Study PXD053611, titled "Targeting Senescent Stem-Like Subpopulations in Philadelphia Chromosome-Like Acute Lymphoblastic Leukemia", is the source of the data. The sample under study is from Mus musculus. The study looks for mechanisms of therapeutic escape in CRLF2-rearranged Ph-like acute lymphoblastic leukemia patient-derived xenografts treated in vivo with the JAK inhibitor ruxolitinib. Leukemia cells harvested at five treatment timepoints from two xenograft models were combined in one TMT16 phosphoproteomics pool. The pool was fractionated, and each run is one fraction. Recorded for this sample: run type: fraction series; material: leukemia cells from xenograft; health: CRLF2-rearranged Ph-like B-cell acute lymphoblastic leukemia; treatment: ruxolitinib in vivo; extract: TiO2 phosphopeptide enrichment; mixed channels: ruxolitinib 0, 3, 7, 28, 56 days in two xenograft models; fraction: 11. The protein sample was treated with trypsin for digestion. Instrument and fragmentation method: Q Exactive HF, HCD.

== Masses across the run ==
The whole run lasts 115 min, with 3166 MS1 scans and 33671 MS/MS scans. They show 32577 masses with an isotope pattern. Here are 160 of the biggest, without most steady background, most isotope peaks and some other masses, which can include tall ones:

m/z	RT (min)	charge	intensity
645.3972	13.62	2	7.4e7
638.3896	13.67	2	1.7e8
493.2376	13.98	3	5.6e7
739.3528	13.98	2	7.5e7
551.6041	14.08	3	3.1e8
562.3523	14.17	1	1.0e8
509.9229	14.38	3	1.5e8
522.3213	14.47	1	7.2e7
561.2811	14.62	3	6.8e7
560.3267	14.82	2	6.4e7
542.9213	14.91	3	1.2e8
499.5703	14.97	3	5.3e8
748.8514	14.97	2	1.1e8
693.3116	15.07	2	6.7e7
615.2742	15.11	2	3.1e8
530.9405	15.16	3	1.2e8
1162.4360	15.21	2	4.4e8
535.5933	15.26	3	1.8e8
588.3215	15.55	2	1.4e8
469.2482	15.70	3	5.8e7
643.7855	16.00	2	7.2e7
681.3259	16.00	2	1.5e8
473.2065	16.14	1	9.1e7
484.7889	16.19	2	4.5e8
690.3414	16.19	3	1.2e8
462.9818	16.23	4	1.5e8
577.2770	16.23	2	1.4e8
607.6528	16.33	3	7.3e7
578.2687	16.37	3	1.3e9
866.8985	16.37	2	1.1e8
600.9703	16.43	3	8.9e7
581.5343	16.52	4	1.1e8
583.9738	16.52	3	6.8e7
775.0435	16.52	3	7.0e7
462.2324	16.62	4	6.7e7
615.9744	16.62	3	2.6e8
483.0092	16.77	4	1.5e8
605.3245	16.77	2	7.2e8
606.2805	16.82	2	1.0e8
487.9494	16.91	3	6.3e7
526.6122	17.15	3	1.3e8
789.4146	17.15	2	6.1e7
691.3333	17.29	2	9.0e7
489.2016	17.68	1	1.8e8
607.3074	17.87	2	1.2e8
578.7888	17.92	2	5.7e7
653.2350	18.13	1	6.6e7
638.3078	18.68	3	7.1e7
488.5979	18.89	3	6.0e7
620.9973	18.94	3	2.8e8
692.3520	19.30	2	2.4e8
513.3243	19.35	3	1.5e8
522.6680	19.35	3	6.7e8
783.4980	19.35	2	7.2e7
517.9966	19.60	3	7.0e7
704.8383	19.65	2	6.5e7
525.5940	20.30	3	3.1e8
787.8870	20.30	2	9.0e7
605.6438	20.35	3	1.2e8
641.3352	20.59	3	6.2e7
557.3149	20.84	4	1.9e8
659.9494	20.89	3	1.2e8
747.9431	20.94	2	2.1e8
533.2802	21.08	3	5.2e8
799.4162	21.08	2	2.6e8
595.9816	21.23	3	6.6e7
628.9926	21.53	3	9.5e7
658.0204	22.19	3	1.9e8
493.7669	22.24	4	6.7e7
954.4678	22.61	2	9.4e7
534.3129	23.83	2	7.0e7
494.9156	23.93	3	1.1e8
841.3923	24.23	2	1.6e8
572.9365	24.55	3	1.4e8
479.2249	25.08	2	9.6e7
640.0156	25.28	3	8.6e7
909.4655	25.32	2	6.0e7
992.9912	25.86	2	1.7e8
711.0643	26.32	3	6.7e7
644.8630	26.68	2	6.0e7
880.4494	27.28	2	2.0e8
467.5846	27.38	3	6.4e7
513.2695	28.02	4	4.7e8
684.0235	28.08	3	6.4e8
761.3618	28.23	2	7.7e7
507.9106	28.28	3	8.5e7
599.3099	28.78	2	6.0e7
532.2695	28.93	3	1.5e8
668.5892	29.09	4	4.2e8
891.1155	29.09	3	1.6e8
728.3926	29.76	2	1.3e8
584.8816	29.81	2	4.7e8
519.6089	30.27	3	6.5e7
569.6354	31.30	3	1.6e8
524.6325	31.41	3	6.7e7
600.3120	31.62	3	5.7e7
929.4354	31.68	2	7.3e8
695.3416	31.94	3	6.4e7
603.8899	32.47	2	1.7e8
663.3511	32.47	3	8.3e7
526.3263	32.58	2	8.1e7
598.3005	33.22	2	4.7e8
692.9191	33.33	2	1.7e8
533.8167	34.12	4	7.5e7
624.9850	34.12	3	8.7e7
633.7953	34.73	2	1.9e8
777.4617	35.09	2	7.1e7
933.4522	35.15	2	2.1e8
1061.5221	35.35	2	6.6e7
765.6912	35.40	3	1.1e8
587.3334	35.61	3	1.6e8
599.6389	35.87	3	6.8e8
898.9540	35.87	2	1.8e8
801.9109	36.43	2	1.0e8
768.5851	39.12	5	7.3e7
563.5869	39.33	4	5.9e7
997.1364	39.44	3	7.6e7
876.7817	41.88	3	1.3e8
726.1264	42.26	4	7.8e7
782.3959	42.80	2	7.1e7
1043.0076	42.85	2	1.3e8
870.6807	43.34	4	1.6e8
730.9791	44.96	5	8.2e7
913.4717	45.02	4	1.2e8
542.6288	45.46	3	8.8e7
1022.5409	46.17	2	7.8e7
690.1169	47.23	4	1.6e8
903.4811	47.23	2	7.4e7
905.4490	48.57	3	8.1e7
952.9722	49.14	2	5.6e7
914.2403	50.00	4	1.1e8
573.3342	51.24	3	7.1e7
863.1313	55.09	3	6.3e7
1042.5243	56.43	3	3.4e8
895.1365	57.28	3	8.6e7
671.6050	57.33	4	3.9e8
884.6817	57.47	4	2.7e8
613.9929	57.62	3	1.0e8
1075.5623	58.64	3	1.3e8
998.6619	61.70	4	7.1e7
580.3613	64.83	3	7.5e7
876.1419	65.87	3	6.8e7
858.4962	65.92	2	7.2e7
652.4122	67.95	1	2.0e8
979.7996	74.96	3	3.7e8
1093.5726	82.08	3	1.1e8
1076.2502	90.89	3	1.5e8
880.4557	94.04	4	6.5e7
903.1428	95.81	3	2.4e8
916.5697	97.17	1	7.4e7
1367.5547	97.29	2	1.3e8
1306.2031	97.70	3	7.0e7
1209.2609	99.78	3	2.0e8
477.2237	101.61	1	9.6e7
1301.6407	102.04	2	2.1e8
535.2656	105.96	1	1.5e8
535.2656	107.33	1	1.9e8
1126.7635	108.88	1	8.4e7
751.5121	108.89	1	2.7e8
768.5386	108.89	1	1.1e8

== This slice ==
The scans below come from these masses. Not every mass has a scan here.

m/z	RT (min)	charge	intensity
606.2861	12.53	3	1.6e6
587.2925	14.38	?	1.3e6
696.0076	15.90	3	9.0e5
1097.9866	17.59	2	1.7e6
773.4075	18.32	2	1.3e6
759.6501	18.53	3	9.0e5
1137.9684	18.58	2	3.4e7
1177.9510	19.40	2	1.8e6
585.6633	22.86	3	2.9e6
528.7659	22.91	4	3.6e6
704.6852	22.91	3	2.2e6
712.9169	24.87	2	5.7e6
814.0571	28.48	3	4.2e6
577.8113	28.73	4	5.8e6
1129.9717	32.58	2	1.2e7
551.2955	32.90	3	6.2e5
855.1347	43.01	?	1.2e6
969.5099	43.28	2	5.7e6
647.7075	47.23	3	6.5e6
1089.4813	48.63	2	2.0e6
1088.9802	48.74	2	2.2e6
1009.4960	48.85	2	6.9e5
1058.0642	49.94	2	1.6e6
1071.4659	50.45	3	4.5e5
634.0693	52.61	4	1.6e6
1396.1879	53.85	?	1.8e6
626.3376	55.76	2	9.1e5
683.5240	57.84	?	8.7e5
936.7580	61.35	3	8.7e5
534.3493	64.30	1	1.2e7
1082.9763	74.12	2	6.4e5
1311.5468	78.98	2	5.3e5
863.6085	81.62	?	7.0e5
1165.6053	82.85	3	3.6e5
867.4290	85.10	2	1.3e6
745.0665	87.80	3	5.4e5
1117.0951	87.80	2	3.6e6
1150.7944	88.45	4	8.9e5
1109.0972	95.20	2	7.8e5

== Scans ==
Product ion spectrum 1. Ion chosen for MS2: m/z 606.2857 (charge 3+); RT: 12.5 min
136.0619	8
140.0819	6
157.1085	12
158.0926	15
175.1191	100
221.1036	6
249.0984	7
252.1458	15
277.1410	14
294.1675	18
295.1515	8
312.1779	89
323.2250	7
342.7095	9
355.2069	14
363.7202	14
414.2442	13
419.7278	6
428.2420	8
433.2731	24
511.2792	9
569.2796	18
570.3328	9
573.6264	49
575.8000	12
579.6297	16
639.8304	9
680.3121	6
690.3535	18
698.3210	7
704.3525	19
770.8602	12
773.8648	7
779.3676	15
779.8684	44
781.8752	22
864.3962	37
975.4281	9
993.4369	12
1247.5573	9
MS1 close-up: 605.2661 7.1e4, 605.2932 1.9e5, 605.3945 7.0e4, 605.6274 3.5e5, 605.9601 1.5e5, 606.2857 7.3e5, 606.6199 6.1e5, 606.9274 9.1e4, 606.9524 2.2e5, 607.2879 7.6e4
Top candidate: [TMTpro]-QHREPS[Phospho]EQEHR
Confidence: near certain, 99%
Marked peaks:
mz,ion
175.1191,y1
312.1779,y2
569.2796,y4
698.3210,y5
433.2731,b1
570.3328,b2
363.7202,b3 2+
428.2420,b4 2+
157.1085,y1-H2O
158.0926,y1-NH3
294.1675,y2-H2O
295.1515,y2-NH3
680.3121,y5-H2O
864.3962,y7-H3PO4
993.4369,y8-H3PO4
355.2069,b3-NH3 2+
419.7278,b4-NH3 2+
511.2792,b6-H3PO4 2+
575.8000,b7-H3PO4 2+
639.8304,b8-H3PO4 2+
704.3525,b9-H3PO4 2+
573.6264,p-H3PO4 3+

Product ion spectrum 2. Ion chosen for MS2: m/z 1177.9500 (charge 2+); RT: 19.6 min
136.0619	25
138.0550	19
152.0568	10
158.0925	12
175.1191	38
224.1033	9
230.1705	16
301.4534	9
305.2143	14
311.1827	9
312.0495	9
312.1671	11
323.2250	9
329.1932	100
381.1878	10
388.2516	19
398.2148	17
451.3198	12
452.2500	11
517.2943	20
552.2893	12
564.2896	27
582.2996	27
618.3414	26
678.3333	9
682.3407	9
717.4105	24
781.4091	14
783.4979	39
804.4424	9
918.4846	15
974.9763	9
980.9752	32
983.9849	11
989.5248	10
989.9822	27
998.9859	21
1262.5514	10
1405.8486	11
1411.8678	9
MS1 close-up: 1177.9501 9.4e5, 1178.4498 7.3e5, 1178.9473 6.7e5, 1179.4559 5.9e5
Top candidate: [TMTpro]-M[Oxidation]ETVS[Phospho]NASSS[Phospho]SNPSS[Phospho]PGR
Confidence: long shot, 10%
Other candidates: [TMTpro]-M[Oxidation]ETVS[Phospho]NAS[Phospho]SSSNPSS[Phospho]PGR (long shot, 10%); [TMTpro]-M[Oxidation]ETVS[Phospho]NASS[Phospho]SSNPSS[Phospho]PGR (long shot, 10%); [TMTpro]-M[Oxidation]ETVS[Phospho]NASSSS[Phospho]NPSS[Phospho]PGR (long shot, 10%)
Same sequence; the site is what is uncertain.
Marked peaks (best match):
mz,ion
175.1191,y1
329.1932,y3
452.2500,b1
682.3407,b3
781.4091,b4
158.0925,y1-NH3
311.1827,y3-H2O
312.1671,y3-NH3
398.2148,y4-H3PO4
582.2996,y6-H3PO4
517.2943,b2-CH4SO
618.3414,b3-CH4SO
717.4105,b4-CH4SO
305.2143,intact tag

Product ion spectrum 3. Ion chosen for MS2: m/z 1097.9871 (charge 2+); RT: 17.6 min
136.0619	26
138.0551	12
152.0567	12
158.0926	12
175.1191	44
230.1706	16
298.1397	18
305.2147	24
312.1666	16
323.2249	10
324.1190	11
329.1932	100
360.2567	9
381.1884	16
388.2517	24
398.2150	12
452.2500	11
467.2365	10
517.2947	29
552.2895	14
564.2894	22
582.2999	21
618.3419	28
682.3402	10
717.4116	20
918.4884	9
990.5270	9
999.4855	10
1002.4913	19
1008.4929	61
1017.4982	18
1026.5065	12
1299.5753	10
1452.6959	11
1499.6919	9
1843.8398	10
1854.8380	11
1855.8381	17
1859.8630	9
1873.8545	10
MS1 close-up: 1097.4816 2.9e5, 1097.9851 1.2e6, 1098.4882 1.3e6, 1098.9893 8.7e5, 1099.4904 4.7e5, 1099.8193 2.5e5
Top candidate: [TMTpro]-M[Oxidation]ETVSNASSSSNPSS[Phospho]PGR
Confidence: very likely, 85%
Marked peaks:
mz,ion
175.1191,y1
329.1932,y3
452.2500,b1
682.3402,b3
158.0926,y1-NH3
312.1666,y3-NH3
398.2150,y4-H3PO4
582.2999,y6-H3PO4
517.2947,b2-CH4SO
618.3419,b3-CH4SO
717.4116,b4-CH4SO
918.4884,b6-CH4SO
305.2147,intact tag

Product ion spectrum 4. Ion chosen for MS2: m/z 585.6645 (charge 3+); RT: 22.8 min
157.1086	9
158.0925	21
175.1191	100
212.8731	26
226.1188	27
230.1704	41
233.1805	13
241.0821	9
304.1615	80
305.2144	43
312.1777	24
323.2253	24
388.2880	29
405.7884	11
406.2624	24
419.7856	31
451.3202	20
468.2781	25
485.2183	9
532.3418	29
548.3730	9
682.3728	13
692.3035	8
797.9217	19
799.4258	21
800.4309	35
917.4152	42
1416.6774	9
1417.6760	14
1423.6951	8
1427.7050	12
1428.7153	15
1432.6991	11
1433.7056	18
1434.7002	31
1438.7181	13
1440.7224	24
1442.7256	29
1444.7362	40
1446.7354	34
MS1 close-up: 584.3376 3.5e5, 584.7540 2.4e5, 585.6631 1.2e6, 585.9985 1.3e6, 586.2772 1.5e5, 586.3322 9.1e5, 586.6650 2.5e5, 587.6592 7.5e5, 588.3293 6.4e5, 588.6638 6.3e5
Top candidate: [TMTpro]-TK[TMTpro]PQMQEER
Confidence: near certain, 99%
Marked peaks:
mz,ion
175.1191,y1
304.1615,y2
692.3035,y5
917.4152,y7
406.2624,b1
419.7856,b2 2+
532.3418,b4 2+
157.1086,y1-H2O
158.0925,y1-NH3
485.2183,internal-PQMQ
305.2144,intact tag

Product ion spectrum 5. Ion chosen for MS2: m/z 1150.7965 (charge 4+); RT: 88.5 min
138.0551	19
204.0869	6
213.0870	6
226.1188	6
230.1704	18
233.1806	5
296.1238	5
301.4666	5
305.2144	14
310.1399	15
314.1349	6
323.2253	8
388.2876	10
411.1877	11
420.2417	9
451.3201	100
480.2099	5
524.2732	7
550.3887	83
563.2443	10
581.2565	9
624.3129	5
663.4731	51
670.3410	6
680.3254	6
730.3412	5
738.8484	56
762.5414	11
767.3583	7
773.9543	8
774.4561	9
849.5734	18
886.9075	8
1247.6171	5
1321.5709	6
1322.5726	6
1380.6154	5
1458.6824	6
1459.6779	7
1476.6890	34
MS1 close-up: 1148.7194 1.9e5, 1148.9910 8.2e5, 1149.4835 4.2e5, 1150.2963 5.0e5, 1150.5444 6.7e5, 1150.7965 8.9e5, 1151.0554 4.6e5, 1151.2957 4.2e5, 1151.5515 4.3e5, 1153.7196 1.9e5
Top candidate: [TMTpro]-DREEAAAAENDPES[Phospho]PAEAS[Phospho]DHGLPQPPDTSTVSVIVK[TMTpro] picked at isotope +2
Confidence: toss-up, 50%
Other candidates: [TMTpro]-DREEAAAAENDPES[Phospho]PAEASDHGLPQPPDTS[Phospho]TVSVIVK[TMTpro] picked at isotope +2 (long shot, 10%); [TMTpro]-DREEAAAAENDPES[Phospho]PAEASDHGLPQPPDTST[Phospho]VSVIVK[TMTpro] picked at isotope +2 (long shot, 10%); [TMTpro]-DREEAAAAENDPES[Phospho]PAEASDHGLPQPPDT[Phospho]STVSVIVK[TMTpro] picked at isotope +2 (long shot, 10%)
Same sequence; the site is what is uncertain.
Marked peaks (best match):
mz,ion
451.3201,y1
550.3887,y2
663.4731,y3
762.5414,y4
849.5734,y5
773.9543,y12 2+
420.2417,b1
524.2732,b7 2+
1247.6171,b9
624.3129,b9 2+
1476.6890,b11
738.8484,b11 2+
1458.6824,b11-H2O
730.3412,b11-NH3 2+
213.0870,internal-DP
226.1188,internal-PQ
296.1238,internal-PDT-H2O
310.1399,internal-PPD
314.1349,internal-PDT
411.1877,internal-PPDT
305.2144,intact tag
774.4561,y12 2+ isotope
1459.6779,b11-H2O isotope

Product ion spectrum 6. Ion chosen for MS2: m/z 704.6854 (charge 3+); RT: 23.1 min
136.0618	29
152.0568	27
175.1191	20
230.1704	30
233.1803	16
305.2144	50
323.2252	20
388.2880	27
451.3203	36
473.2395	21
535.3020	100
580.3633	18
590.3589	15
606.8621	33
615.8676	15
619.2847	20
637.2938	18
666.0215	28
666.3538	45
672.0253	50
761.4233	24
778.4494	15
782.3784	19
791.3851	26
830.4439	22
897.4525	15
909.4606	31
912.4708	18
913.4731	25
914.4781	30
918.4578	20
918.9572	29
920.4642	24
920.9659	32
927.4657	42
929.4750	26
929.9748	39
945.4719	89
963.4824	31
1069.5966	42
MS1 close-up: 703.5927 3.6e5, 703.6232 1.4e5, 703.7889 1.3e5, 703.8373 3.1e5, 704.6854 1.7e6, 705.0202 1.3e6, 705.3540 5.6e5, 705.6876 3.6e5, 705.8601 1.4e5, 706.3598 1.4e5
Top candidate: [TMTpro]-GNRES[Phospho]DGFREEK[TMTpro]
Confidence: very likely, 90%
Marked peaks:
mz,ion
451.3203,y1
580.3633,y2
1069.5966,y6
535.3020,y6 2+
761.4233,b4
830.4439,b5-H3PO4
945.4719,b6-H3PO4
473.2395,b6-H3PO4 2+
782.3784,b11-H3PO4 2+
672.0253,p-H3PO4 3+
305.2144,intact tag

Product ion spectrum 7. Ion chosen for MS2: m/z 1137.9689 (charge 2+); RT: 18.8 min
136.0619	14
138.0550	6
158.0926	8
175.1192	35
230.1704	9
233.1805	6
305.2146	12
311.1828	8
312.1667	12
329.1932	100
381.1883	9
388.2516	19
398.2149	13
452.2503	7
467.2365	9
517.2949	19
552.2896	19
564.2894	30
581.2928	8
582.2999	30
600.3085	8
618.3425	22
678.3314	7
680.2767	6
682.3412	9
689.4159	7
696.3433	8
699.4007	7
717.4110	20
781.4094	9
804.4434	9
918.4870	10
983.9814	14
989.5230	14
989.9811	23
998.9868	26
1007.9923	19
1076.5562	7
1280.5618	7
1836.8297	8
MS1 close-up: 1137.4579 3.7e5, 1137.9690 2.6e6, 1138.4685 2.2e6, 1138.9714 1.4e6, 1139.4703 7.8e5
Top candidate: [TMTpro]-M[Oxidation]ETVS[Phospho]NASSSSNPSS[Phospho]PGR
Confidence: long shot, 35%
Other candidates: [TMTpro]-M[Oxidation]ETVSNAS[Phospho]SSSNPSS[Phospho]PGR (long shot, 20%); [TMTpro]-M[Oxidation]ETVSNASS[Phospho]SSNPSS[Phospho]PGR (long shot, 15%); [TMTpro]-M[Oxidation]ETVSNASSSS[Phospho]NPSS[Phospho]PGR (long shot, 15%)
Same sequence; the site is what is uncertain.
Marked peaks (best match):
mz,ion
175.1192,y1
329.1932,y3
680.2767,y6
452.2503,b1
581.2928,b2
682.3412,b3
781.4094,b4
158.0926,y1-NH3
311.1828,y3-H2O
312.1667,y3-NH3
398.2149,y4-H3PO4
582.2999,y6-H3PO4
696.3433,y7-H3PO4
517.2949,b2-CH4SO
618.3425,b3-CH4SO
717.4110,b4-CH4SO
305.2146,intact tag

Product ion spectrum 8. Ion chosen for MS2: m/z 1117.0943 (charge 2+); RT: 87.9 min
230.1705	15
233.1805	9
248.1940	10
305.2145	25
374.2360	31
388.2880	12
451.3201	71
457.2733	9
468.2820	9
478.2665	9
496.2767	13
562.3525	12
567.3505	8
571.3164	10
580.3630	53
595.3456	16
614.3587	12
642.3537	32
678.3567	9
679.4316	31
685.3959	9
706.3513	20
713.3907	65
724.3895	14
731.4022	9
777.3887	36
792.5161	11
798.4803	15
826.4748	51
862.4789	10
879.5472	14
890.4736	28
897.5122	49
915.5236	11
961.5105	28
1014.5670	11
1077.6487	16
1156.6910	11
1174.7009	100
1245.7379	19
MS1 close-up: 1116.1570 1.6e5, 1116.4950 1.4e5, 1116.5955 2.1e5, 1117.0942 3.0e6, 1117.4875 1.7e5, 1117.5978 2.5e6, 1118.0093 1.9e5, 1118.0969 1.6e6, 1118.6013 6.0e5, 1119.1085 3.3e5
Top candidate: [TMTpro]-S[Phospho]M[Oxidation]GGAAIAPPTSLVEK[TMTpro]
Confidence: near certain, 99%
Marked peaks:
mz,ion
451.3201,y1
580.3630,y2
679.4316,y3
792.5161,y4
879.5472,y5
1077.6487,y7
1174.7009,y8
1245.7379,y9
562.3525,y2-H2O
1156.6910,y8-H2O
706.3513,b5-H3PO4
777.3887,b6-H3PO4
890.4736,b7-H3PO4
961.5105,b8-H3PO4
496.2767,internal-PPTSL
595.3456,internal-PPTSLV
305.2145,intact tag

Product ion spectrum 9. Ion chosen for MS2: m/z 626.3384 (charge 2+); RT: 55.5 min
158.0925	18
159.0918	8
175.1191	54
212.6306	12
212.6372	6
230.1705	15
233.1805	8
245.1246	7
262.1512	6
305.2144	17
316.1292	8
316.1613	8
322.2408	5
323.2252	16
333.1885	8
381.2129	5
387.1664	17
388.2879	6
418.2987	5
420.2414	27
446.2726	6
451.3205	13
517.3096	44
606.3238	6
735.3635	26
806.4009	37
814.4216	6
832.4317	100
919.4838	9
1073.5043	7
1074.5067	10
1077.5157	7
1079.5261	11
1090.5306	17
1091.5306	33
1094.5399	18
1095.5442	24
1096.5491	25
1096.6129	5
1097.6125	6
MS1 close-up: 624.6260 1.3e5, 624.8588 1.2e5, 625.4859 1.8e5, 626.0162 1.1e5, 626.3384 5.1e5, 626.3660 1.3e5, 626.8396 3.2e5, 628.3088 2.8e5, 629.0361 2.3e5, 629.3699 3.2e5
Top candidate: [TMTpro]-DWEAIASR
Confidence: near certain, 99%
Marked peaks:
mz,ion
175.1191,y1
262.1512,y2
333.1885,y3
446.2726,y4
517.3096,y5
832.4317,y7
420.2414,b1
606.3238,b2
735.3635,b3
806.4009,b4
919.4838,b5
158.0925,y1-NH3
245.1246,y2-NH3
316.1613,y3-NH3
814.4216,y7-H2O
316.1292,internal-WE
387.1664,internal-WEA
159.0918,W immonium
305.2144,intact tag

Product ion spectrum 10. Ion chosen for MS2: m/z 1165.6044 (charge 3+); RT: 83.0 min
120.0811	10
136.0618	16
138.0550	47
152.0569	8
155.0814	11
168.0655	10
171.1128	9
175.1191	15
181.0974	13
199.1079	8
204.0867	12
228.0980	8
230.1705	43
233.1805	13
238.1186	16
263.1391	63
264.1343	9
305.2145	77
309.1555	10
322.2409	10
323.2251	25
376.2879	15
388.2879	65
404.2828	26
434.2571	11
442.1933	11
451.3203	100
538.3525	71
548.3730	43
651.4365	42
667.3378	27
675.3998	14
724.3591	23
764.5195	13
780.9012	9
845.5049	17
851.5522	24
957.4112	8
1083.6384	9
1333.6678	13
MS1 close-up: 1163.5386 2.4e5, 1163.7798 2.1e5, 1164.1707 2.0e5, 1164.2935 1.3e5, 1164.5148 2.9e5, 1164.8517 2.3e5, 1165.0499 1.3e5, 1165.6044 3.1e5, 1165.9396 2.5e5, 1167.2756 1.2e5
Top candidate: [TMTpro]-EELIQNMDRVDREIT[Phospho]MVEQQISK[TMTpro] picked at isotope +2
Confidence: likely, 70%
Marked peaks:
mz,ion
451.3203,y1
538.3525,y2
651.4365,y3
724.3591,y9 2+
780.9012,y10 2+
434.2571,b1
305.2145,intact tag

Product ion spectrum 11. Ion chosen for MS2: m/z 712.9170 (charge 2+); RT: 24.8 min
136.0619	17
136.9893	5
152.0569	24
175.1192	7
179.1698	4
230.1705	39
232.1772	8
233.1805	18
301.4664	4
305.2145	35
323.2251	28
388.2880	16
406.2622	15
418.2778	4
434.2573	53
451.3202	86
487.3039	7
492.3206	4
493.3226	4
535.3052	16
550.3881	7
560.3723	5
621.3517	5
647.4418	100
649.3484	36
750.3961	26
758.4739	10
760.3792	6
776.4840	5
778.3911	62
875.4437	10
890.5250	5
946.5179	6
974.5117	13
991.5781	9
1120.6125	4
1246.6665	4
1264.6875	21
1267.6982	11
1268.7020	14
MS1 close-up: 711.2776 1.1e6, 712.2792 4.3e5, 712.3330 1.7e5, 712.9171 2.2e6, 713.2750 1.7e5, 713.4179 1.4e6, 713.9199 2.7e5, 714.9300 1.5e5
Top candidate: [TMTpro]-ETNEPVK[TMTpro]
Confidence: near certain, 99%
Marked peaks:
mz,ion
451.3202,y1
550.3881,y2
647.4418,y3
776.4840,y4
890.5250,y5
991.5781,y6
434.2573,b1
535.3052,b2
649.3484,b3
778.3911,b4
875.4437,b5
974.5117,b6
758.4739,y4-H2O
760.3792,b4-H2O
406.2622,a1
621.3517,a3
750.3961,a4
946.5179,a6
305.2145,intact tag

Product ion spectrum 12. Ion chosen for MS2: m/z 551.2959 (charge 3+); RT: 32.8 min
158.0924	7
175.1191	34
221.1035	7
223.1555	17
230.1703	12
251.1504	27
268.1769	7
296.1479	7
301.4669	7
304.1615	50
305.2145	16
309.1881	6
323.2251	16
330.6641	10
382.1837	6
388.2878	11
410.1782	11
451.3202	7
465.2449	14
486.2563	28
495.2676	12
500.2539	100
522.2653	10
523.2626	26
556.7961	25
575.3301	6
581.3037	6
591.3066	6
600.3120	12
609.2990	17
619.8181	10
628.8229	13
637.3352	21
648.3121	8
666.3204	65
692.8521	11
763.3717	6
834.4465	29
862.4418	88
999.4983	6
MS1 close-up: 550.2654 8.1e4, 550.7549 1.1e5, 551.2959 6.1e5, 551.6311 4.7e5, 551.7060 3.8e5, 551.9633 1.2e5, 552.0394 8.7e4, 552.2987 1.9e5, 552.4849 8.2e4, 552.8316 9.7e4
Top candidate: none found

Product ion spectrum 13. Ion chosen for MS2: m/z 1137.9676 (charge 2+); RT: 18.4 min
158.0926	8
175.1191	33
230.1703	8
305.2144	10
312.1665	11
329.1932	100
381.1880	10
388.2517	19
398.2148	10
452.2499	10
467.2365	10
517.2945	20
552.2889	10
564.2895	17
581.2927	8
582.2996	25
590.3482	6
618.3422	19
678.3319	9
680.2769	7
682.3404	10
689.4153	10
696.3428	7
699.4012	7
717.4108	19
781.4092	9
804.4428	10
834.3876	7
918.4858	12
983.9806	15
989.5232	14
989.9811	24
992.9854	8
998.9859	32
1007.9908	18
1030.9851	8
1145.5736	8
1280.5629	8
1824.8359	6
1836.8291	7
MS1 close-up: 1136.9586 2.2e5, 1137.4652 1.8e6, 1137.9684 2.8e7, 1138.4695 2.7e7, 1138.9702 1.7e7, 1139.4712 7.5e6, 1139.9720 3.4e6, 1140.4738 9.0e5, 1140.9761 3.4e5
Top candidate: [TMTpro]-M[Oxidation]ETVS[Phospho]NASSSSNPSS[Phospho]PGR
Confidence: long shot, 30%
Other candidates: [TMTpro]-M[Oxidation]ETVSNAS[Phospho]SSSNPSS[Phospho]PGR (long shot, 20%); [TMTpro]-M[Oxidation]ETVSNASS[Phospho]SSNPSS[Phospho]PGR (long shot, 20%); [TMTpro]-M[Oxidation]ETVSNASSSS[Phospho]NPSS[Phospho]PGR (long shot, 15%)
Same sequence; the site is what is uncertain.
Marked peaks (best match):
mz,ion
175.1191,y1
329.1932,y3
680.2769,y6
452.2499,b1
581.2927,b2
682.3404,b3
781.4092,b4
158.0926,y1-NH3
312.1665,y3-NH3
398.2148,y4-H3PO4
582.2996,y6-H3PO4
696.3428,y7-H3PO4
517.2945,b2-CH4SO
618.3422,b3-CH4SO
717.4108,b4-CH4SO
305.2144,intact tag

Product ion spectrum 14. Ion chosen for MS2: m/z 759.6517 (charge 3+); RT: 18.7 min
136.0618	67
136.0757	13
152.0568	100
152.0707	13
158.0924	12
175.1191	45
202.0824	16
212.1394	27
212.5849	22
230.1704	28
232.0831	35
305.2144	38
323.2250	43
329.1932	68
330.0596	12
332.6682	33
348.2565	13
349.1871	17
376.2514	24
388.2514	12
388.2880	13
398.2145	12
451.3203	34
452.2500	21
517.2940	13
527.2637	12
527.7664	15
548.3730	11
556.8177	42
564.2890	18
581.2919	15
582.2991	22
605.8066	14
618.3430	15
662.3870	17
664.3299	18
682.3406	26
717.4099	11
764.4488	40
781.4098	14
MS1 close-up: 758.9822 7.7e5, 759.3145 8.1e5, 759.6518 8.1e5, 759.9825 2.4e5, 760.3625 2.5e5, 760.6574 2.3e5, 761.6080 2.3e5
Top candidate: [TMTpro]-M[Oxidation]ETVSNASS[Phospho]SSNPSS[Phospho]PGR picked at isotope +2
Confidence: long shot, 25%
Other candidates: [TMTpro]-M[Oxidation]ETVSNASSS[Phospho]SNPSS[Phospho]PGR picked at isotope +2 (long shot, 20%); [TMTpro]-M[Oxidation]ETVSNASSSS[Phospho]NPSS[Phospho]PGR picked at isotope +2 (long shot, 15%); [TMTpro]-M[Oxidation]ETVSNAS[Phospho]SSSNPSS[Phospho]PGR picked at isotope +2 (long shot, 15%)
Same sequence; the site is what is uncertain.
Marked peaks (best match):
mz,ion
175.1191,y1
329.1932,y3
452.2500,b1
581.2919,b2
682.3406,b3
781.4098,b4
158.0924,y1-NH3
398.2145,y4-H3PO4
582.2991,y6-H3PO4
517.2940,b2-CH4SO
618.3430,b3-CH4SO
664.3299,b3-H2O
717.4099,b4-CH4SO
305.2144,intact tag

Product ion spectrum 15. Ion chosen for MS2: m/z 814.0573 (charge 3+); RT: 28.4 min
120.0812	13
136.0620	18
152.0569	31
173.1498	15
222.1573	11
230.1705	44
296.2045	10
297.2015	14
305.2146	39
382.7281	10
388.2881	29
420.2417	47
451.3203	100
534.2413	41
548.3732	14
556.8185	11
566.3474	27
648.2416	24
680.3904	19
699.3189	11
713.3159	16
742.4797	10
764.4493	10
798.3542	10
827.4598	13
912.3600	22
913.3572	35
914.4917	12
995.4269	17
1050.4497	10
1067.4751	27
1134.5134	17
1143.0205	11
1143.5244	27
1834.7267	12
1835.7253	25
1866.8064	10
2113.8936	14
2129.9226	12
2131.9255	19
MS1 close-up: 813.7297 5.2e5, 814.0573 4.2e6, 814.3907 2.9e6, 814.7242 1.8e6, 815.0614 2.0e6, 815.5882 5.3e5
Top candidate: [TMTpro]-DC[Carbamidomethyl]SREDTQETSFNDK[TMTpro]
Confidence: near certain, 99%
Marked peaks:
mz,ion
451.3203,y1
566.3474,y2
680.3904,y3
827.4598,y4
914.4917,y5
420.2417,b1
1067.4751,b6
534.2413,b6 2+
713.3159,b9 2+
995.4269,b14 2+
1050.4497,b6-NH3
798.3542,b11-H2O 2+
120.0812,F immonium
305.2146,intact tag

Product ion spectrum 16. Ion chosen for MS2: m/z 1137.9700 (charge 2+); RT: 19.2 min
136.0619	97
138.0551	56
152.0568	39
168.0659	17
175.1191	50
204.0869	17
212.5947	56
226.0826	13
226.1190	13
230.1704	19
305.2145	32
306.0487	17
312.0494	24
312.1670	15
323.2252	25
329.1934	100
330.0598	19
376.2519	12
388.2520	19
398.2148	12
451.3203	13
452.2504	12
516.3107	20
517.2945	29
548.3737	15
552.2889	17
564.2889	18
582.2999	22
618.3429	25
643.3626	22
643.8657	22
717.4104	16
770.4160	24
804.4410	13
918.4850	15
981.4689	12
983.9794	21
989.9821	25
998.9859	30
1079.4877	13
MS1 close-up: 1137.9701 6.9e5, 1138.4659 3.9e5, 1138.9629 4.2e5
Top candidate: [TMTpro]-M[Oxidation]ET[Phospho]VSNASSSSNPSS[Phospho]PGR
Confidence: long shot, 35%
Other candidates: [TMTpro]-M[Oxidation]ETVS[Phospho]NASSSSNPSS[Phospho]PGR (long shot, 25%); [TMTpro]-M[Oxidation]ETVSNAS[Phospho]SSSNPSS[Phospho]PGR (long shot, 5%); [TMTpro]-M[Oxidation]ETVSNASS[Phospho]SSNPSS[Phospho]PGR (long shot, 5%)
Same sequence; the site is what is uncertain.
Marked peaks (best match):
mz,ion
175.1191,y1
329.1934,y3
452.2504,b1
312.1670,y3-NH3
398.2148,y4-H3PO4
582.2999,y6-H3PO4
517.2945,b2-CH4SO
305.2145,intact tag

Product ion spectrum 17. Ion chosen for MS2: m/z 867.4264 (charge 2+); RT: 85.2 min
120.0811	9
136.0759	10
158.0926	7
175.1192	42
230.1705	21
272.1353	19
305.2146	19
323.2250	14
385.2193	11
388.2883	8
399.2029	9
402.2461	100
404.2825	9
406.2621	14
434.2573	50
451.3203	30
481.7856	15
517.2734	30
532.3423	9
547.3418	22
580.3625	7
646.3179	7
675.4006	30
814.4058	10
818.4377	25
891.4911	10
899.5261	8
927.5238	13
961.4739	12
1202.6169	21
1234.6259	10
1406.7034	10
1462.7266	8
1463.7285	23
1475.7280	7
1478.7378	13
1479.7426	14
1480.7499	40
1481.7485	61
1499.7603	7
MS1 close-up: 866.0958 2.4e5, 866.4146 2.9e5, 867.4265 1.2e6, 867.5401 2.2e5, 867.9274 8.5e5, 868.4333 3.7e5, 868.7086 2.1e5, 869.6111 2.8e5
Top candidate: [TMTpro]-ELQFS[Phospho]VEDINR
Confidence: near certain, 99%
Marked peaks:
mz,ion
175.1192,y1
402.2461,y3
517.2734,y4
646.3179,y5
434.2573,b1
547.3418,b2
675.4006,b3
158.0926,y1-NH3
272.1353,y2-NH3
385.2193,y3-NH3
814.4058,y7-H3PO4
961.4739,y8-H3PO4
1202.6169,y10-H3PO4
891.4911,b5-H3PO4
1234.6259,b8-H3PO4
406.2621,a1
818.4377,p-H3PO4 2+
120.0811,F immonium
305.2146,intact tag

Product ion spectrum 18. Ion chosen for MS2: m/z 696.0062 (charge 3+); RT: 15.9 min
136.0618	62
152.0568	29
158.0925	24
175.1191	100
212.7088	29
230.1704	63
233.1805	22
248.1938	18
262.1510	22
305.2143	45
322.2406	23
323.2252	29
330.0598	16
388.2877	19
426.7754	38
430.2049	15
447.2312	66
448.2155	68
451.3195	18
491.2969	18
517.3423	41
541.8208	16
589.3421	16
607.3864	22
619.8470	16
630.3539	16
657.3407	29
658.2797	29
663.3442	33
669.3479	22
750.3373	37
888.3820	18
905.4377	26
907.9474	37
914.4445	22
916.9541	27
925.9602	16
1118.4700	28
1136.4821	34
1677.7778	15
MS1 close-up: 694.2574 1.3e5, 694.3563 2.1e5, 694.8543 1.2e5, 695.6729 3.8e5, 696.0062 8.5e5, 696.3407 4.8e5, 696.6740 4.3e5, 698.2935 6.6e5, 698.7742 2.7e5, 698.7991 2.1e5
Top candidate: [TMTpro]-K[TMTpro]DETSS[Phospho]SSEANSR
Confidence: likely, 70%
Other candidates: [TMTpro]-K[TMTpro]DETS[Phospho]SSSEANSR (long shot, 30%)
Same sequence; the site is what is uncertain.
Marked peaks (best match):
mz,ion
175.1191,y1
262.1510,y2
447.2312,y4
750.3373,y7
426.7754,b2 2+
491.2969,b3 2+
541.8208,b4 2+
158.0925,y1-NH3
430.2049,y4-NH3
1136.4821,y11-H3PO4
619.8470,b6-H3PO4 2+
663.3442,p-H3PO4 3+
305.2143,intact tag

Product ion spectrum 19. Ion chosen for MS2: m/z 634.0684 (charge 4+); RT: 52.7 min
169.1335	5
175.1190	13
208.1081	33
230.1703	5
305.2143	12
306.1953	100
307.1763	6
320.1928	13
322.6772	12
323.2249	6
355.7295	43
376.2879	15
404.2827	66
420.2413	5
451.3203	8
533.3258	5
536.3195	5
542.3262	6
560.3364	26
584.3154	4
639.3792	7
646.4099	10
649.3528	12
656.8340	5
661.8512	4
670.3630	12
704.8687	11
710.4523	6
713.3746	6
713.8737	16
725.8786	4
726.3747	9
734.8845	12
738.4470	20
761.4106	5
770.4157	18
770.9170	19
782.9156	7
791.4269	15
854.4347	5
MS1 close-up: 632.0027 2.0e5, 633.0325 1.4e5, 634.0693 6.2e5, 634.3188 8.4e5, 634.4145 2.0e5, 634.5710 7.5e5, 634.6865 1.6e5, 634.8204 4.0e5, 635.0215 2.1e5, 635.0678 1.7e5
Top candidate: [TMTpro]-VSS[Phospho]PVLETVQQRT[Phospho]PSRER
Confidence: likely, 65%
Other candidates: [TMTpro]-VSS[Phospho]PVLET[Phospho]VQQRTPSRER (long shot, 10%); [TMTpro]-VS[Phospho]SPVLETVQQRT[Phospho]PSRER (long shot, 5%)
Same sequence; the site is what is uncertain.
Marked peaks (best match):
mz,ion
175.1190,y1
322.6772,y5 2+
404.2827,b1
854.4347,b5
670.3630,y11-H3PO4 2+
734.8845,y12-H3PO4 2+
791.4269,y13-H3PO4 2+
560.3364,b3-H3PO4
376.2879,a1
305.2143,intact tag

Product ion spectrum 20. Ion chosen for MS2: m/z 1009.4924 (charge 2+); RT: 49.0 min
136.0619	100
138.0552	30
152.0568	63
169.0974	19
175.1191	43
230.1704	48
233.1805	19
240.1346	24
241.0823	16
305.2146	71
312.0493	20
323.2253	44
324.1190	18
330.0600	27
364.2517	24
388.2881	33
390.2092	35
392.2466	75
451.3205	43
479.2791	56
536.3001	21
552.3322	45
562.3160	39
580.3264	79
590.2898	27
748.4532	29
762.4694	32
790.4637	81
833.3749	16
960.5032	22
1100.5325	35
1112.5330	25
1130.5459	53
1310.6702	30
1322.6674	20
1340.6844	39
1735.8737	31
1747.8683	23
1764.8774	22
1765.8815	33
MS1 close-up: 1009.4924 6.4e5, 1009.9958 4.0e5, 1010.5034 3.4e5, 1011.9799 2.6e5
Top candidate: [TMTpro]-SSTPLPTVSSS[Phospho]AENTR
Confidence: toss-up, 45%
Other candidates: [TMTpro]-SSTPLPTVS[Phospho]SSAENTR (long shot, 30%); [TMTpro]-SSTPLPTVSS[Phospho]SAENTR (long shot, 20%)
Same sequence; the site is what is uncertain.
Marked peaks (best match):
mz,ion
175.1191,y1
390.2092,y3
590.2898,y5
392.2466,b1
479.2791,b2
580.3264,b3
790.4637,b5
833.3749,y8-H3PO4
1130.5459,y11-H3PO4
1340.6844,y13-H3PO4
562.3160,b3-H2O
364.2517,a1
552.3322,a3
762.4694,a5
960.5032,p-H3PO4 2+
305.2146,intact tag

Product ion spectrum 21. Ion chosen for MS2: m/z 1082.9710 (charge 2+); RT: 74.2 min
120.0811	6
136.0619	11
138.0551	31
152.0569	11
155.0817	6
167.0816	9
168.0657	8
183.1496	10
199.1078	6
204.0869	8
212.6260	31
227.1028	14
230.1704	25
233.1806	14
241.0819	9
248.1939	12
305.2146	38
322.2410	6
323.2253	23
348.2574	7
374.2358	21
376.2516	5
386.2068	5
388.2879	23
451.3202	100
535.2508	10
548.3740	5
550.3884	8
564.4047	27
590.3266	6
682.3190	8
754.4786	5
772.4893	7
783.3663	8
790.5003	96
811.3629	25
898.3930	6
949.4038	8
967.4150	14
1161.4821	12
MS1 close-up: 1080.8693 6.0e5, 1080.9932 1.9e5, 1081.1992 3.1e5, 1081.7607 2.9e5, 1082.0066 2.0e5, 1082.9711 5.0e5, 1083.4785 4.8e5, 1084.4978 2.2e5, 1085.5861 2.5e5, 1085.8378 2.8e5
Top candidate: [TMTpro]-ET[Phospho]C[Carbamidomethyl]GC[Carbamidomethyl]C[Carbamidomethyl]DC[Carbamidomethyl]EK[TMTpro]R picked at isotope +2
Confidence: toss-up, 60%
Marked peaks:
mz,ion
305.2146,intact tag

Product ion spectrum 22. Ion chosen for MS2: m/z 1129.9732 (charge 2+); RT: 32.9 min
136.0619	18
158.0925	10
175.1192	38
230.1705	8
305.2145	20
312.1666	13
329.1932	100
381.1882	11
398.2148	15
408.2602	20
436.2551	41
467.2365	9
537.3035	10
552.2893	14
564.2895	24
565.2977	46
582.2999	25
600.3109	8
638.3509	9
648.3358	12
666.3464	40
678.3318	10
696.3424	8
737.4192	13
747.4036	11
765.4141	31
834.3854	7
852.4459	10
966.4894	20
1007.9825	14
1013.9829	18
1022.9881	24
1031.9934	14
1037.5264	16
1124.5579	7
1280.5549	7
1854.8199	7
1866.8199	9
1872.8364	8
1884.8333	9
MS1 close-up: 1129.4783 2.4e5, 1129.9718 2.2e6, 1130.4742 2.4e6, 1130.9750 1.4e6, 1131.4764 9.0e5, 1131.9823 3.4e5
Top candidate: [TMTpro]-METVSNASSSS[Phospho]NPSS[Phospho]PGR
Confidence: long shot, 35%
Other candidates: [TMTpro]-METVSNASS[Phospho]SSNPSS[Phospho]PGR (long shot, 30%); [TMTpro]-METVSNASSS[Phospho]SNPSS[Phospho]PGR (long shot, 30%)
Same sequence; the site is what is uncertain.
Marked peaks (best match):
mz,ion
175.1192,y1
329.1932,y3
436.2551,b1
565.2977,b2
666.3464,b3
765.4141,b4
852.4459,b5
966.4894,b6
1037.5264,b7
1124.5579,b8
158.0925,y1-NH3
312.1666,y3-NH3
398.2148,y4-H3PO4
582.2999,y6-H3PO4
696.3424,y7-H3PO4
648.3358,b3-H2O
747.4036,b4-H2O
408.2602,a1
537.3035,a2
638.3509,a3
737.4192,a4
305.2145,intact tag

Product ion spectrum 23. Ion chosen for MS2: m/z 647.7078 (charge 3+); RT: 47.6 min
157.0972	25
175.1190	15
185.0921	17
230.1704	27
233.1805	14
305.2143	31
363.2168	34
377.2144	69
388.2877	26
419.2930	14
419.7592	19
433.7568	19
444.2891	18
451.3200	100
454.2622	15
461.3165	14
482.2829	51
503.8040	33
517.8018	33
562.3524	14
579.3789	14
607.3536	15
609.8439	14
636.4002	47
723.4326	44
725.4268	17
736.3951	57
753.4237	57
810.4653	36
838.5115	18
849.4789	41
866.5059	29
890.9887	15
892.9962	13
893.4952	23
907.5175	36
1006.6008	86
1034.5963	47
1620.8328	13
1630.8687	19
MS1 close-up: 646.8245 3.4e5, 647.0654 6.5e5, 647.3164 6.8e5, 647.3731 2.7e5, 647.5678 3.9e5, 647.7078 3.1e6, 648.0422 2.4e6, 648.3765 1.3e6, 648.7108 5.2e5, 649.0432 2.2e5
Top candidate: [TMTpro]-RYELPAPSSGQK[TMTpro]
Confidence: near certain, 99%
Marked peaks:
mz,ion
451.3200,y1
579.3789,y2
636.4002,y3
723.4326,y4
810.4653,y5
907.5175,y6
454.2622,y6 2+
461.3165,b1
753.4237,b3
377.2144,b3 2+
866.5059,b4
433.7568,b4 2+
482.2829,b5 2+
1034.5963,b6
517.8018,b6 2+
609.8439,b8 2+
562.3524,y2-NH3
607.3536,b2-NH3
736.3951,b3-NH3
849.4789,b4-NH3
725.4268,a3
838.5115,a4
1006.6008,a6
157.0972,internal-PS-CO
185.0921,internal-PS
305.2143,intact tag

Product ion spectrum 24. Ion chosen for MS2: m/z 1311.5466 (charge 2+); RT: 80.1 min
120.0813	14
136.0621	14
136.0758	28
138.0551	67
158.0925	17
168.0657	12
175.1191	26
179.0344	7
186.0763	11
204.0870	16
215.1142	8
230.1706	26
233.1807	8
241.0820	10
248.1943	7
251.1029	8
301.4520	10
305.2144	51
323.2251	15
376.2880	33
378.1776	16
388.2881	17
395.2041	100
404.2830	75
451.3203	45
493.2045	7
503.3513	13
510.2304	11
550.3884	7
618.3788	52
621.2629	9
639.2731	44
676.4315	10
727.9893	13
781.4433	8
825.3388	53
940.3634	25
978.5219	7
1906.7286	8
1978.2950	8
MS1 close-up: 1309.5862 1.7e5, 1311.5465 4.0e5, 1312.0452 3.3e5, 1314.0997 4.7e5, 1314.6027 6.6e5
Top candidate: [TMTpro]-VVDYS[Phospho]QFQESDDADEDYGR
Confidence: likely, 80%
Other candidates: [TMTpro]-VVDYSQFQES[Phospho]DDADEDYGR (long shot, 20%)
Same sequence; the site is what is uncertain.
Marked peaks (best match):
mz,ion
175.1191,y1
395.2041,y3
510.2304,y4
639.2731,y5
825.3388,y7
940.3634,y8
404.2830,b1
503.3513,b2
618.3788,b3
781.4433,b4
158.0925,y1-NH3
215.1142,y2-NH3
378.1776,y3-NH3
493.2045,y4-NH3
621.2629,y5-H2O
1906.7286,y16-H3PO4
978.5219,b6-H3PO4
376.2880,a1
120.0813,F immonium
136.0758,Y immonium
305.2144,intact tag

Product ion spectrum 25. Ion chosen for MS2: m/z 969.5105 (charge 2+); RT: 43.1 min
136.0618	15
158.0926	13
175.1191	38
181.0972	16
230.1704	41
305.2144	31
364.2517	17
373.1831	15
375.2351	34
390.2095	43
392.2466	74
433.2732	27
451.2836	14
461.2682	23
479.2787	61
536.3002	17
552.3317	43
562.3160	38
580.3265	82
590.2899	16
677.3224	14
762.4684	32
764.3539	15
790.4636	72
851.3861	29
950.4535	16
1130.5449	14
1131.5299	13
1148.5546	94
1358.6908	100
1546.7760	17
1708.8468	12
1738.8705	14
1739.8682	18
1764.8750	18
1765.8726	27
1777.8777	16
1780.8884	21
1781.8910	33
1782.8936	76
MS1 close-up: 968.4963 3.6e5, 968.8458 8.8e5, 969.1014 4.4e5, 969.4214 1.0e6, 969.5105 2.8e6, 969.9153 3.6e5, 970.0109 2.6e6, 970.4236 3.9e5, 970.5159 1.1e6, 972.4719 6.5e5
Top candidate: [TMTpro]-SSTPLPTVSSSAENTR
Confidence: near certain, 99%
Marked peaks:
mz,ion
175.1191,y1
390.2095,y3
590.2899,y5
677.3224,y6
764.3539,y7
851.3861,y8
950.4535,y9
1148.5546,y11
1358.6908,y13
1546.7760,y15
392.2466,b1
479.2787,b2
580.3265,b3
790.4636,b5
158.0926,y1-NH3
373.1831,y3-NH3
1130.5449,y11-H2O
1131.5299,y11-NH3
461.2682,b2-H2O
562.3160,b3-H2O
364.2517,a1
451.2836,a2
552.3317,a3
762.4684,a5
305.2144,intact tag

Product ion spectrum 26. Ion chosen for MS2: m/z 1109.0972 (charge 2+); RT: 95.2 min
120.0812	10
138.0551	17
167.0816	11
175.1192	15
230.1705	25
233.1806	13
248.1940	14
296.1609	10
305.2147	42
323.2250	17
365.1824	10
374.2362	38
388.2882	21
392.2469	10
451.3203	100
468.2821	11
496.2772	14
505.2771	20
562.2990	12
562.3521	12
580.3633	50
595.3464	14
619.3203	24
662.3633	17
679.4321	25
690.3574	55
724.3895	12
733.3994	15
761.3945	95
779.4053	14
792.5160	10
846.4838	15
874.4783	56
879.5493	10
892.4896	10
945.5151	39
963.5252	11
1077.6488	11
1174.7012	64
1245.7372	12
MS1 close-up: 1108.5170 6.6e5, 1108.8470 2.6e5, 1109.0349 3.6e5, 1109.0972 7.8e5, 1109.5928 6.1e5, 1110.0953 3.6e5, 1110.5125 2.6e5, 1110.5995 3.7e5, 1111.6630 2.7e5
Relative to scan 8, this peptide measures about 15.99 Da lighter. The peaks in common include that scan's y1, y2, y3, y4, y5, y7, y8 and y9.
Top candidate: [TMTpro]-S[Phospho]MGGAAIAPPTSLVEK[TMTpro]
Confidence: near certain, 99%
Marked peaks:
mz,ion
451.3203,y1
580.3633,y2
679.4321,y3
792.5160,y4
879.5493,y5
1077.6488,y7
1174.7012,y8
1245.7372,y9
562.3521,y2-H2O
505.2771,b2-H3PO4
562.2990,b3-H3PO4
619.3203,b4-H3PO4
690.3574,b5-H3PO4
761.3945,b6-H3PO4
874.4783,b7-H3PO4
945.5151,b8-H3PO4
296.1609,internal-PPT
496.2772,internal-PPTSL
595.3464,internal-PPTSLV
305.2147,intact tag

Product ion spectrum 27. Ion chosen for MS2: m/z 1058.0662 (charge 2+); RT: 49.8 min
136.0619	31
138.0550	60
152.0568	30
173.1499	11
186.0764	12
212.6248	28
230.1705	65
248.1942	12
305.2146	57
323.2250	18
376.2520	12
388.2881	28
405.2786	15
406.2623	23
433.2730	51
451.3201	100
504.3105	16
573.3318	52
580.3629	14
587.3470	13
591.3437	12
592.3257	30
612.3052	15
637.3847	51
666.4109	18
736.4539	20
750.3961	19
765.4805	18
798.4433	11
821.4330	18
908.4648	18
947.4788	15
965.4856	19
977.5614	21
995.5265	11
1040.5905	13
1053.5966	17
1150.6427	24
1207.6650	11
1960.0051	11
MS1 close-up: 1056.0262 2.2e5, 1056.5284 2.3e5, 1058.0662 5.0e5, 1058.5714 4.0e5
Top candidate: [TMTpro]-TGETGASGPP[Oxidation]GFVGEK[TMTpro]
Confidence: likely, 70%
Marked peaks:
mz,ion
451.3201,y1
580.3629,y2
637.3847,y3
736.4539,y4
1053.5966,y7
1150.6427,y8
1207.6650,y9
406.2623,b1
592.3257,b3
750.3961,b5
821.4330,b6
908.4648,b7
965.4856,b8
947.4788,b8-H2O
305.2146,intact tag

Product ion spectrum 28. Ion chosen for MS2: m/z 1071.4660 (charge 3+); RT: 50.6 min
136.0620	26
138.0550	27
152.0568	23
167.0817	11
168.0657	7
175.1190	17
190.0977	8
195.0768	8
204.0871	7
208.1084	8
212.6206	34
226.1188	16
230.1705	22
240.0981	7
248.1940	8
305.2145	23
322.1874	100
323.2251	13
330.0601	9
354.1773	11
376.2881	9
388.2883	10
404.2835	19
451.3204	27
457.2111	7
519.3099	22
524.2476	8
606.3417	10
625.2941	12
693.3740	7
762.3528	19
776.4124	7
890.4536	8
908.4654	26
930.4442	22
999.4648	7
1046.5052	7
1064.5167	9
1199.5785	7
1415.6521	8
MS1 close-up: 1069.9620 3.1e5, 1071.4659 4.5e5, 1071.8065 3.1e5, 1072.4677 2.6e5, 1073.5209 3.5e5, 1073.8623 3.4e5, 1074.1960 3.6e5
Top candidate: [TMTpro]-VDSSTNSS[Phospho]PSPQQSESLS[Phospho]PAHTSDFR
Confidence: likely, 65%
Other candidates: [TMTpro]-VDSSTNSSPS[Phospho]PQQSESLS[Phospho]PAHTSDFR (long shot, 20%); [TMTpro]-VDSSTNS[Phospho]SPSPQQSESLS[Phospho]PAHTSDFR (long shot, 10%)
Same sequence; the site is what is uncertain.
Marked peaks (best match):
mz,ion
175.1190,y1
322.1874,y2
524.2476,y4
625.2941,y5
762.3528,y6
930.4442,y8
404.2835,b1
519.3099,b2
606.3417,b3
693.3740,b4
908.4654,b6
457.2111,y8-NH3 2+
999.4648,y9-H3PO4
1199.5785,y11-H3PO4
1415.6521,y13-H3PO4
776.4124,b5-H2O
890.4536,b6-H2O
1064.5167,b8-H3PO4
376.2881,a1
226.1188,internal-PQ
354.1773,internal-PQQ
305.2145,intact tag

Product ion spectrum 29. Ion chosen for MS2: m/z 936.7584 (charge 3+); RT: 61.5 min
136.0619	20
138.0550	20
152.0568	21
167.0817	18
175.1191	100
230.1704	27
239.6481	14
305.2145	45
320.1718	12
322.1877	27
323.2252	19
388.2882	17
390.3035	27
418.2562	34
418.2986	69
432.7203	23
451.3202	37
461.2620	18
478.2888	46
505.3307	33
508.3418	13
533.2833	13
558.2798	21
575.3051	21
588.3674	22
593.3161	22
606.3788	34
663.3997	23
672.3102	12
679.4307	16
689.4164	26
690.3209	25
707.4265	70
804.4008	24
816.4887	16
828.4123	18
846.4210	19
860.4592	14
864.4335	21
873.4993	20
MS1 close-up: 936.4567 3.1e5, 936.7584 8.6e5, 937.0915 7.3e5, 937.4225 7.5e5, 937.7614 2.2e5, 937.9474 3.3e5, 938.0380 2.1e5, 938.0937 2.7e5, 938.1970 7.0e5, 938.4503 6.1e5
Top candidate: [TMTpro]-LSTTPS[Phospho]PTNS[Phospho]LHEDGVDDFRR
Confidence: toss-up, 55%
Other candidates: [TMTpro]-LSTTPS[Phospho]PT[Phospho]NSLHEDGVDDFRR (long shot, 30%)
Same sequence; the site is what is uncertain.
Marked peaks (best match):
mz,ion
175.1191,y1
478.2888,y3
239.6481,y3 2+
593.3161,y4
864.4335,y7
432.7203,y7 2+
418.2986,b1
505.3307,b2
606.3788,b3
707.4265,b4
461.2620,y3-NH3
575.3051,y4-H2O
846.4210,y7-H2O
588.3674,b3-H2O
689.4164,b4-H2O
873.4993,b6-H3PO4
390.3035,a1
679.4307,a4
305.2145,intact tag

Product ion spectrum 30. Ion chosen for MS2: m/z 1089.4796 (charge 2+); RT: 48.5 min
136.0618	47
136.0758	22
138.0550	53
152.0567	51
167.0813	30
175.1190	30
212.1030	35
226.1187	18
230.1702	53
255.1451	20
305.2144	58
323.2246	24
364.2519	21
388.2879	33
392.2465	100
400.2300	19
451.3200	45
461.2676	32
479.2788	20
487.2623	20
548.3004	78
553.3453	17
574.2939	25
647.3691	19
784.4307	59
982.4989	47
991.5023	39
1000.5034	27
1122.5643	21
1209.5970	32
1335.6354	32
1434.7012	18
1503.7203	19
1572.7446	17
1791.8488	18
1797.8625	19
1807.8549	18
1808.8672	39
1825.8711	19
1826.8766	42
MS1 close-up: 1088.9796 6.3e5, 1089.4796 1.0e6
Top candidate: [TMTpro]-SSS[Phospho]VGS[Phospho]SSSYPISSAGPR picked at isotope +1
Confidence: long shot, 20%
Other candidates: [TMTpro]-SSS[Phospho]VGSSS[Phospho]SYPISSAGPR picked at isotope +1 (long shot, 15%); [TMTpro]-SSS[Phospho]VGSS[Phospho]SSYPISSAGPR picked at isotope +1 (long shot, 15%); [TMTpro]-SSS[Phospho]VGSSSS[Phospho]YPISSAGPR picked at isotope +1 (long shot, 15%)
Same sequence; the site is what is uncertain.
Marked peaks (best match):
mz,ion
175.1190,y1
400.2300,y4
487.2623,y5
574.2939,y6
784.4307,y8
392.2465,b1
479.2788,b2
255.1451,y2-NH3
461.2676,b2-H2O
548.3004,b3-H3PO4
647.3691,b4-H3PO4
364.2519,a1
226.1187,internal-AGP
136.0758,Y immonium
305.2144,intact tag

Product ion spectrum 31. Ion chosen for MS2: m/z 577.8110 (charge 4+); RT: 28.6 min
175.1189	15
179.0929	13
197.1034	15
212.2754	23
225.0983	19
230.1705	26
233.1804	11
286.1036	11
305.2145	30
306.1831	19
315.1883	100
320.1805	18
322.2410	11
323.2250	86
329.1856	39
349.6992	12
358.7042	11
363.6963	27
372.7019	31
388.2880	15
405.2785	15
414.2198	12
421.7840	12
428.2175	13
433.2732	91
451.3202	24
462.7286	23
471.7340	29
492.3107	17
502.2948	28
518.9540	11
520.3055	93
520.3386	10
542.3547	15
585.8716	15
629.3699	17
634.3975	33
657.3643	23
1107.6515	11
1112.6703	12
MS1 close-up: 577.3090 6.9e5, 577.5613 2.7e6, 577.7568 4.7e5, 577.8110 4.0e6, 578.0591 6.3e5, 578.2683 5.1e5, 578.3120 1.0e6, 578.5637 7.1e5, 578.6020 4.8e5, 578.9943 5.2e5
Top candidate: unknown

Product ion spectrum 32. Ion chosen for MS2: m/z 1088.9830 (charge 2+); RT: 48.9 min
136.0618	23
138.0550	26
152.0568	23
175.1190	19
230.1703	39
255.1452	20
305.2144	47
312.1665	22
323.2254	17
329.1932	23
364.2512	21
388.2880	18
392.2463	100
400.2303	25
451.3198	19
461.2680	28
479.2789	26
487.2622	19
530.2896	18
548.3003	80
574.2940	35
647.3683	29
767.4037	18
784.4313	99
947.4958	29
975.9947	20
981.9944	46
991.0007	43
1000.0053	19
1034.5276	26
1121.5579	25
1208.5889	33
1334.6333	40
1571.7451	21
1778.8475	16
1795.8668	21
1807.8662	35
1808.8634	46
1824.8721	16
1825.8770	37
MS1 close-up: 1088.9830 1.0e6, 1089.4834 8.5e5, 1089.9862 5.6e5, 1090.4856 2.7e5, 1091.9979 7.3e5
Top candidate: [TMTpro]-SSS[Phospho]VGS[Phospho]SSSYPISSAGPR
Confidence: very likely, 85%
Other candidates: [TMTpro]-SSS[Phospho]VGSS[Phospho]SSYPISSAGPR (long shot, 5%); [TMTpro]-SS[Phospho]SVGS[Phospho]SSSYPISSAGPR (long shot, 5%)
Same sequence; the site is what is uncertain.
Marked peaks (best match):
mz,ion
175.1190,y1
329.1932,y3
400.2303,y4
487.2622,y5
574.2940,y6
784.4313,y8
947.4958,y9
1034.5276,y10
1121.5579,y11
1208.5889,y12
392.2463,b1
479.2789,b2
255.1452,y2-NH3
312.1665,y3-NH3
767.4037,y8-NH3
1334.6333,y14-H3PO4
461.2680,b2-H2O
548.3003,b3-H3PO4
647.3683,b4-H3PO4
364.2512,a1
305.2144,intact tag

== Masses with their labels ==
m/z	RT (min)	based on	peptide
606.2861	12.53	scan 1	[TMTpro]-QHREPS[Phospho]EQEHR
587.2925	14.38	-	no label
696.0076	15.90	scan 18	[TMTpro]-K[TMTpro]DETSS[Phospho]SSEANSR (site uncertain)
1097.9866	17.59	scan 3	[TMTpro]-M[Oxidation]ETVSNASSSSNPSS[Phospho]PGR
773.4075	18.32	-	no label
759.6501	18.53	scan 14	[TMTpro]-M[Oxidation]ETVSNASS[Phospho]SSNPSS[Phospho]PGR picked at isotope +2 (only a guess)
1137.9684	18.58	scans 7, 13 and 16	[TMTpro]-M[Oxidation]ET[Phospho]VSNASSSSNPSS[Phospho]PGR (only a guess)
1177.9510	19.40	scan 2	[TMTpro]-M[Oxidation]ETVS[Phospho]NASSS[Phospho]SNPSS[Phospho]PGR (only a guess)
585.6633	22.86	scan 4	[TMTpro]-TK[TMTpro]PQMQEER
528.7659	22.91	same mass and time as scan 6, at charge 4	[TMTpro]-GNRES[Phospho]DGFREEK[TMTpro]
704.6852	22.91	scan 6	[TMTpro]-GNRES[Phospho]DGFREEK[TMTpro]
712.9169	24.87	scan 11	[TMTpro]-ETNEPVK[TMTpro]
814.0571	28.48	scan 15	[TMTpro]-DC[Carbamidomethyl]SREDTQETSFNDK[TMTpro]
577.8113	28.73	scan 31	no label
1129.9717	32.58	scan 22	[TMTpro]-METVSNASSSS[Phospho]NPSS[Phospho]PGR (site uncertain)
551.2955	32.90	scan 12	no label
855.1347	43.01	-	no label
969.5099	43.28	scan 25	[TMTpro]-SSTPLPTVSSSAENTR
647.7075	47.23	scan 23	[TMTpro]-RYELPAPSSGQK[TMTpro]
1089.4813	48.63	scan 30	[TMTpro]-SSS[Phospho]VGS[Phospho]SSSYPISSAGPR picked at isotope +1 (only a guess)
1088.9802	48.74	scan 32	[TMTpro]-SSS[Phospho]VGS[Phospho]SSSYPISSAGPR (site uncertain)
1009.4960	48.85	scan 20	[TMTpro]-SSTPLPTVSSS[Phospho]AENTR (site uncertain)
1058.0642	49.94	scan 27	[TMTpro]-TGETGASGPP[Oxidation]GFVGEK[TMTpro] (uncertain)
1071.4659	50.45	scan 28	[TMTpro]-VDSSTNSS[Phospho]PSPQQSESLS[Phospho]PAHTSDFR (site uncertain)
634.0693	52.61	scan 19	[TMTpro]-VSS[Phospho]PVLETVQQRT[Phospho]PSRER (uncertain)
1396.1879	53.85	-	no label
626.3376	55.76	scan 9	[TMTpro]-DWEAIASR
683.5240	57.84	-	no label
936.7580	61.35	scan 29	[TMTpro]-LSTTPS[Phospho]PTNS[Phospho]LHEDGVDDFRR (site uncertain)
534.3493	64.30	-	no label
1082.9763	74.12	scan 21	[TMTpro]-ET[Phospho]C[Carbamidomethyl]GC[Carbamidomethyl]C[Carbamidomethyl]DC[Carbamidomethyl]EK[TMTpro]R picked at isotope +2 (uncertain)
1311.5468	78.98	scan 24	[TMTpro]-VVDYS[Phospho]QFQESDDADEDYGR (site uncertain)
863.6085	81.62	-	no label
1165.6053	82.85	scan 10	[TMTpro]-EELIQNMDRVDREIT[Phospho]MVEQQISK[TMTpro] picked at isotope +2 (uncertain)
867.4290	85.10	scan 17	[TMTpro]-ELQFS[Phospho]VEDINR
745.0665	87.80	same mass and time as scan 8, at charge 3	[TMTpro]-S[Phospho]M[Oxidation]GGAAIAPPTSLVEK[TMTpro]
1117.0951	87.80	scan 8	[TMTpro]-S[Phospho]M[Oxidation]GGAAIAPPTSLVEK[TMTpro]
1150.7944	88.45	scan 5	[TMTpro]-DREEAAAAENDPES[Phospho]PAEAS[Phospho]DHGLPQPPDTSTVSVIVK[TMTpro] picked at isotope +2 (only a guess)
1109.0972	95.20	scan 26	[TMTpro]-S[Phospho]MGGAAIAPPTSLVEK[TMTpro]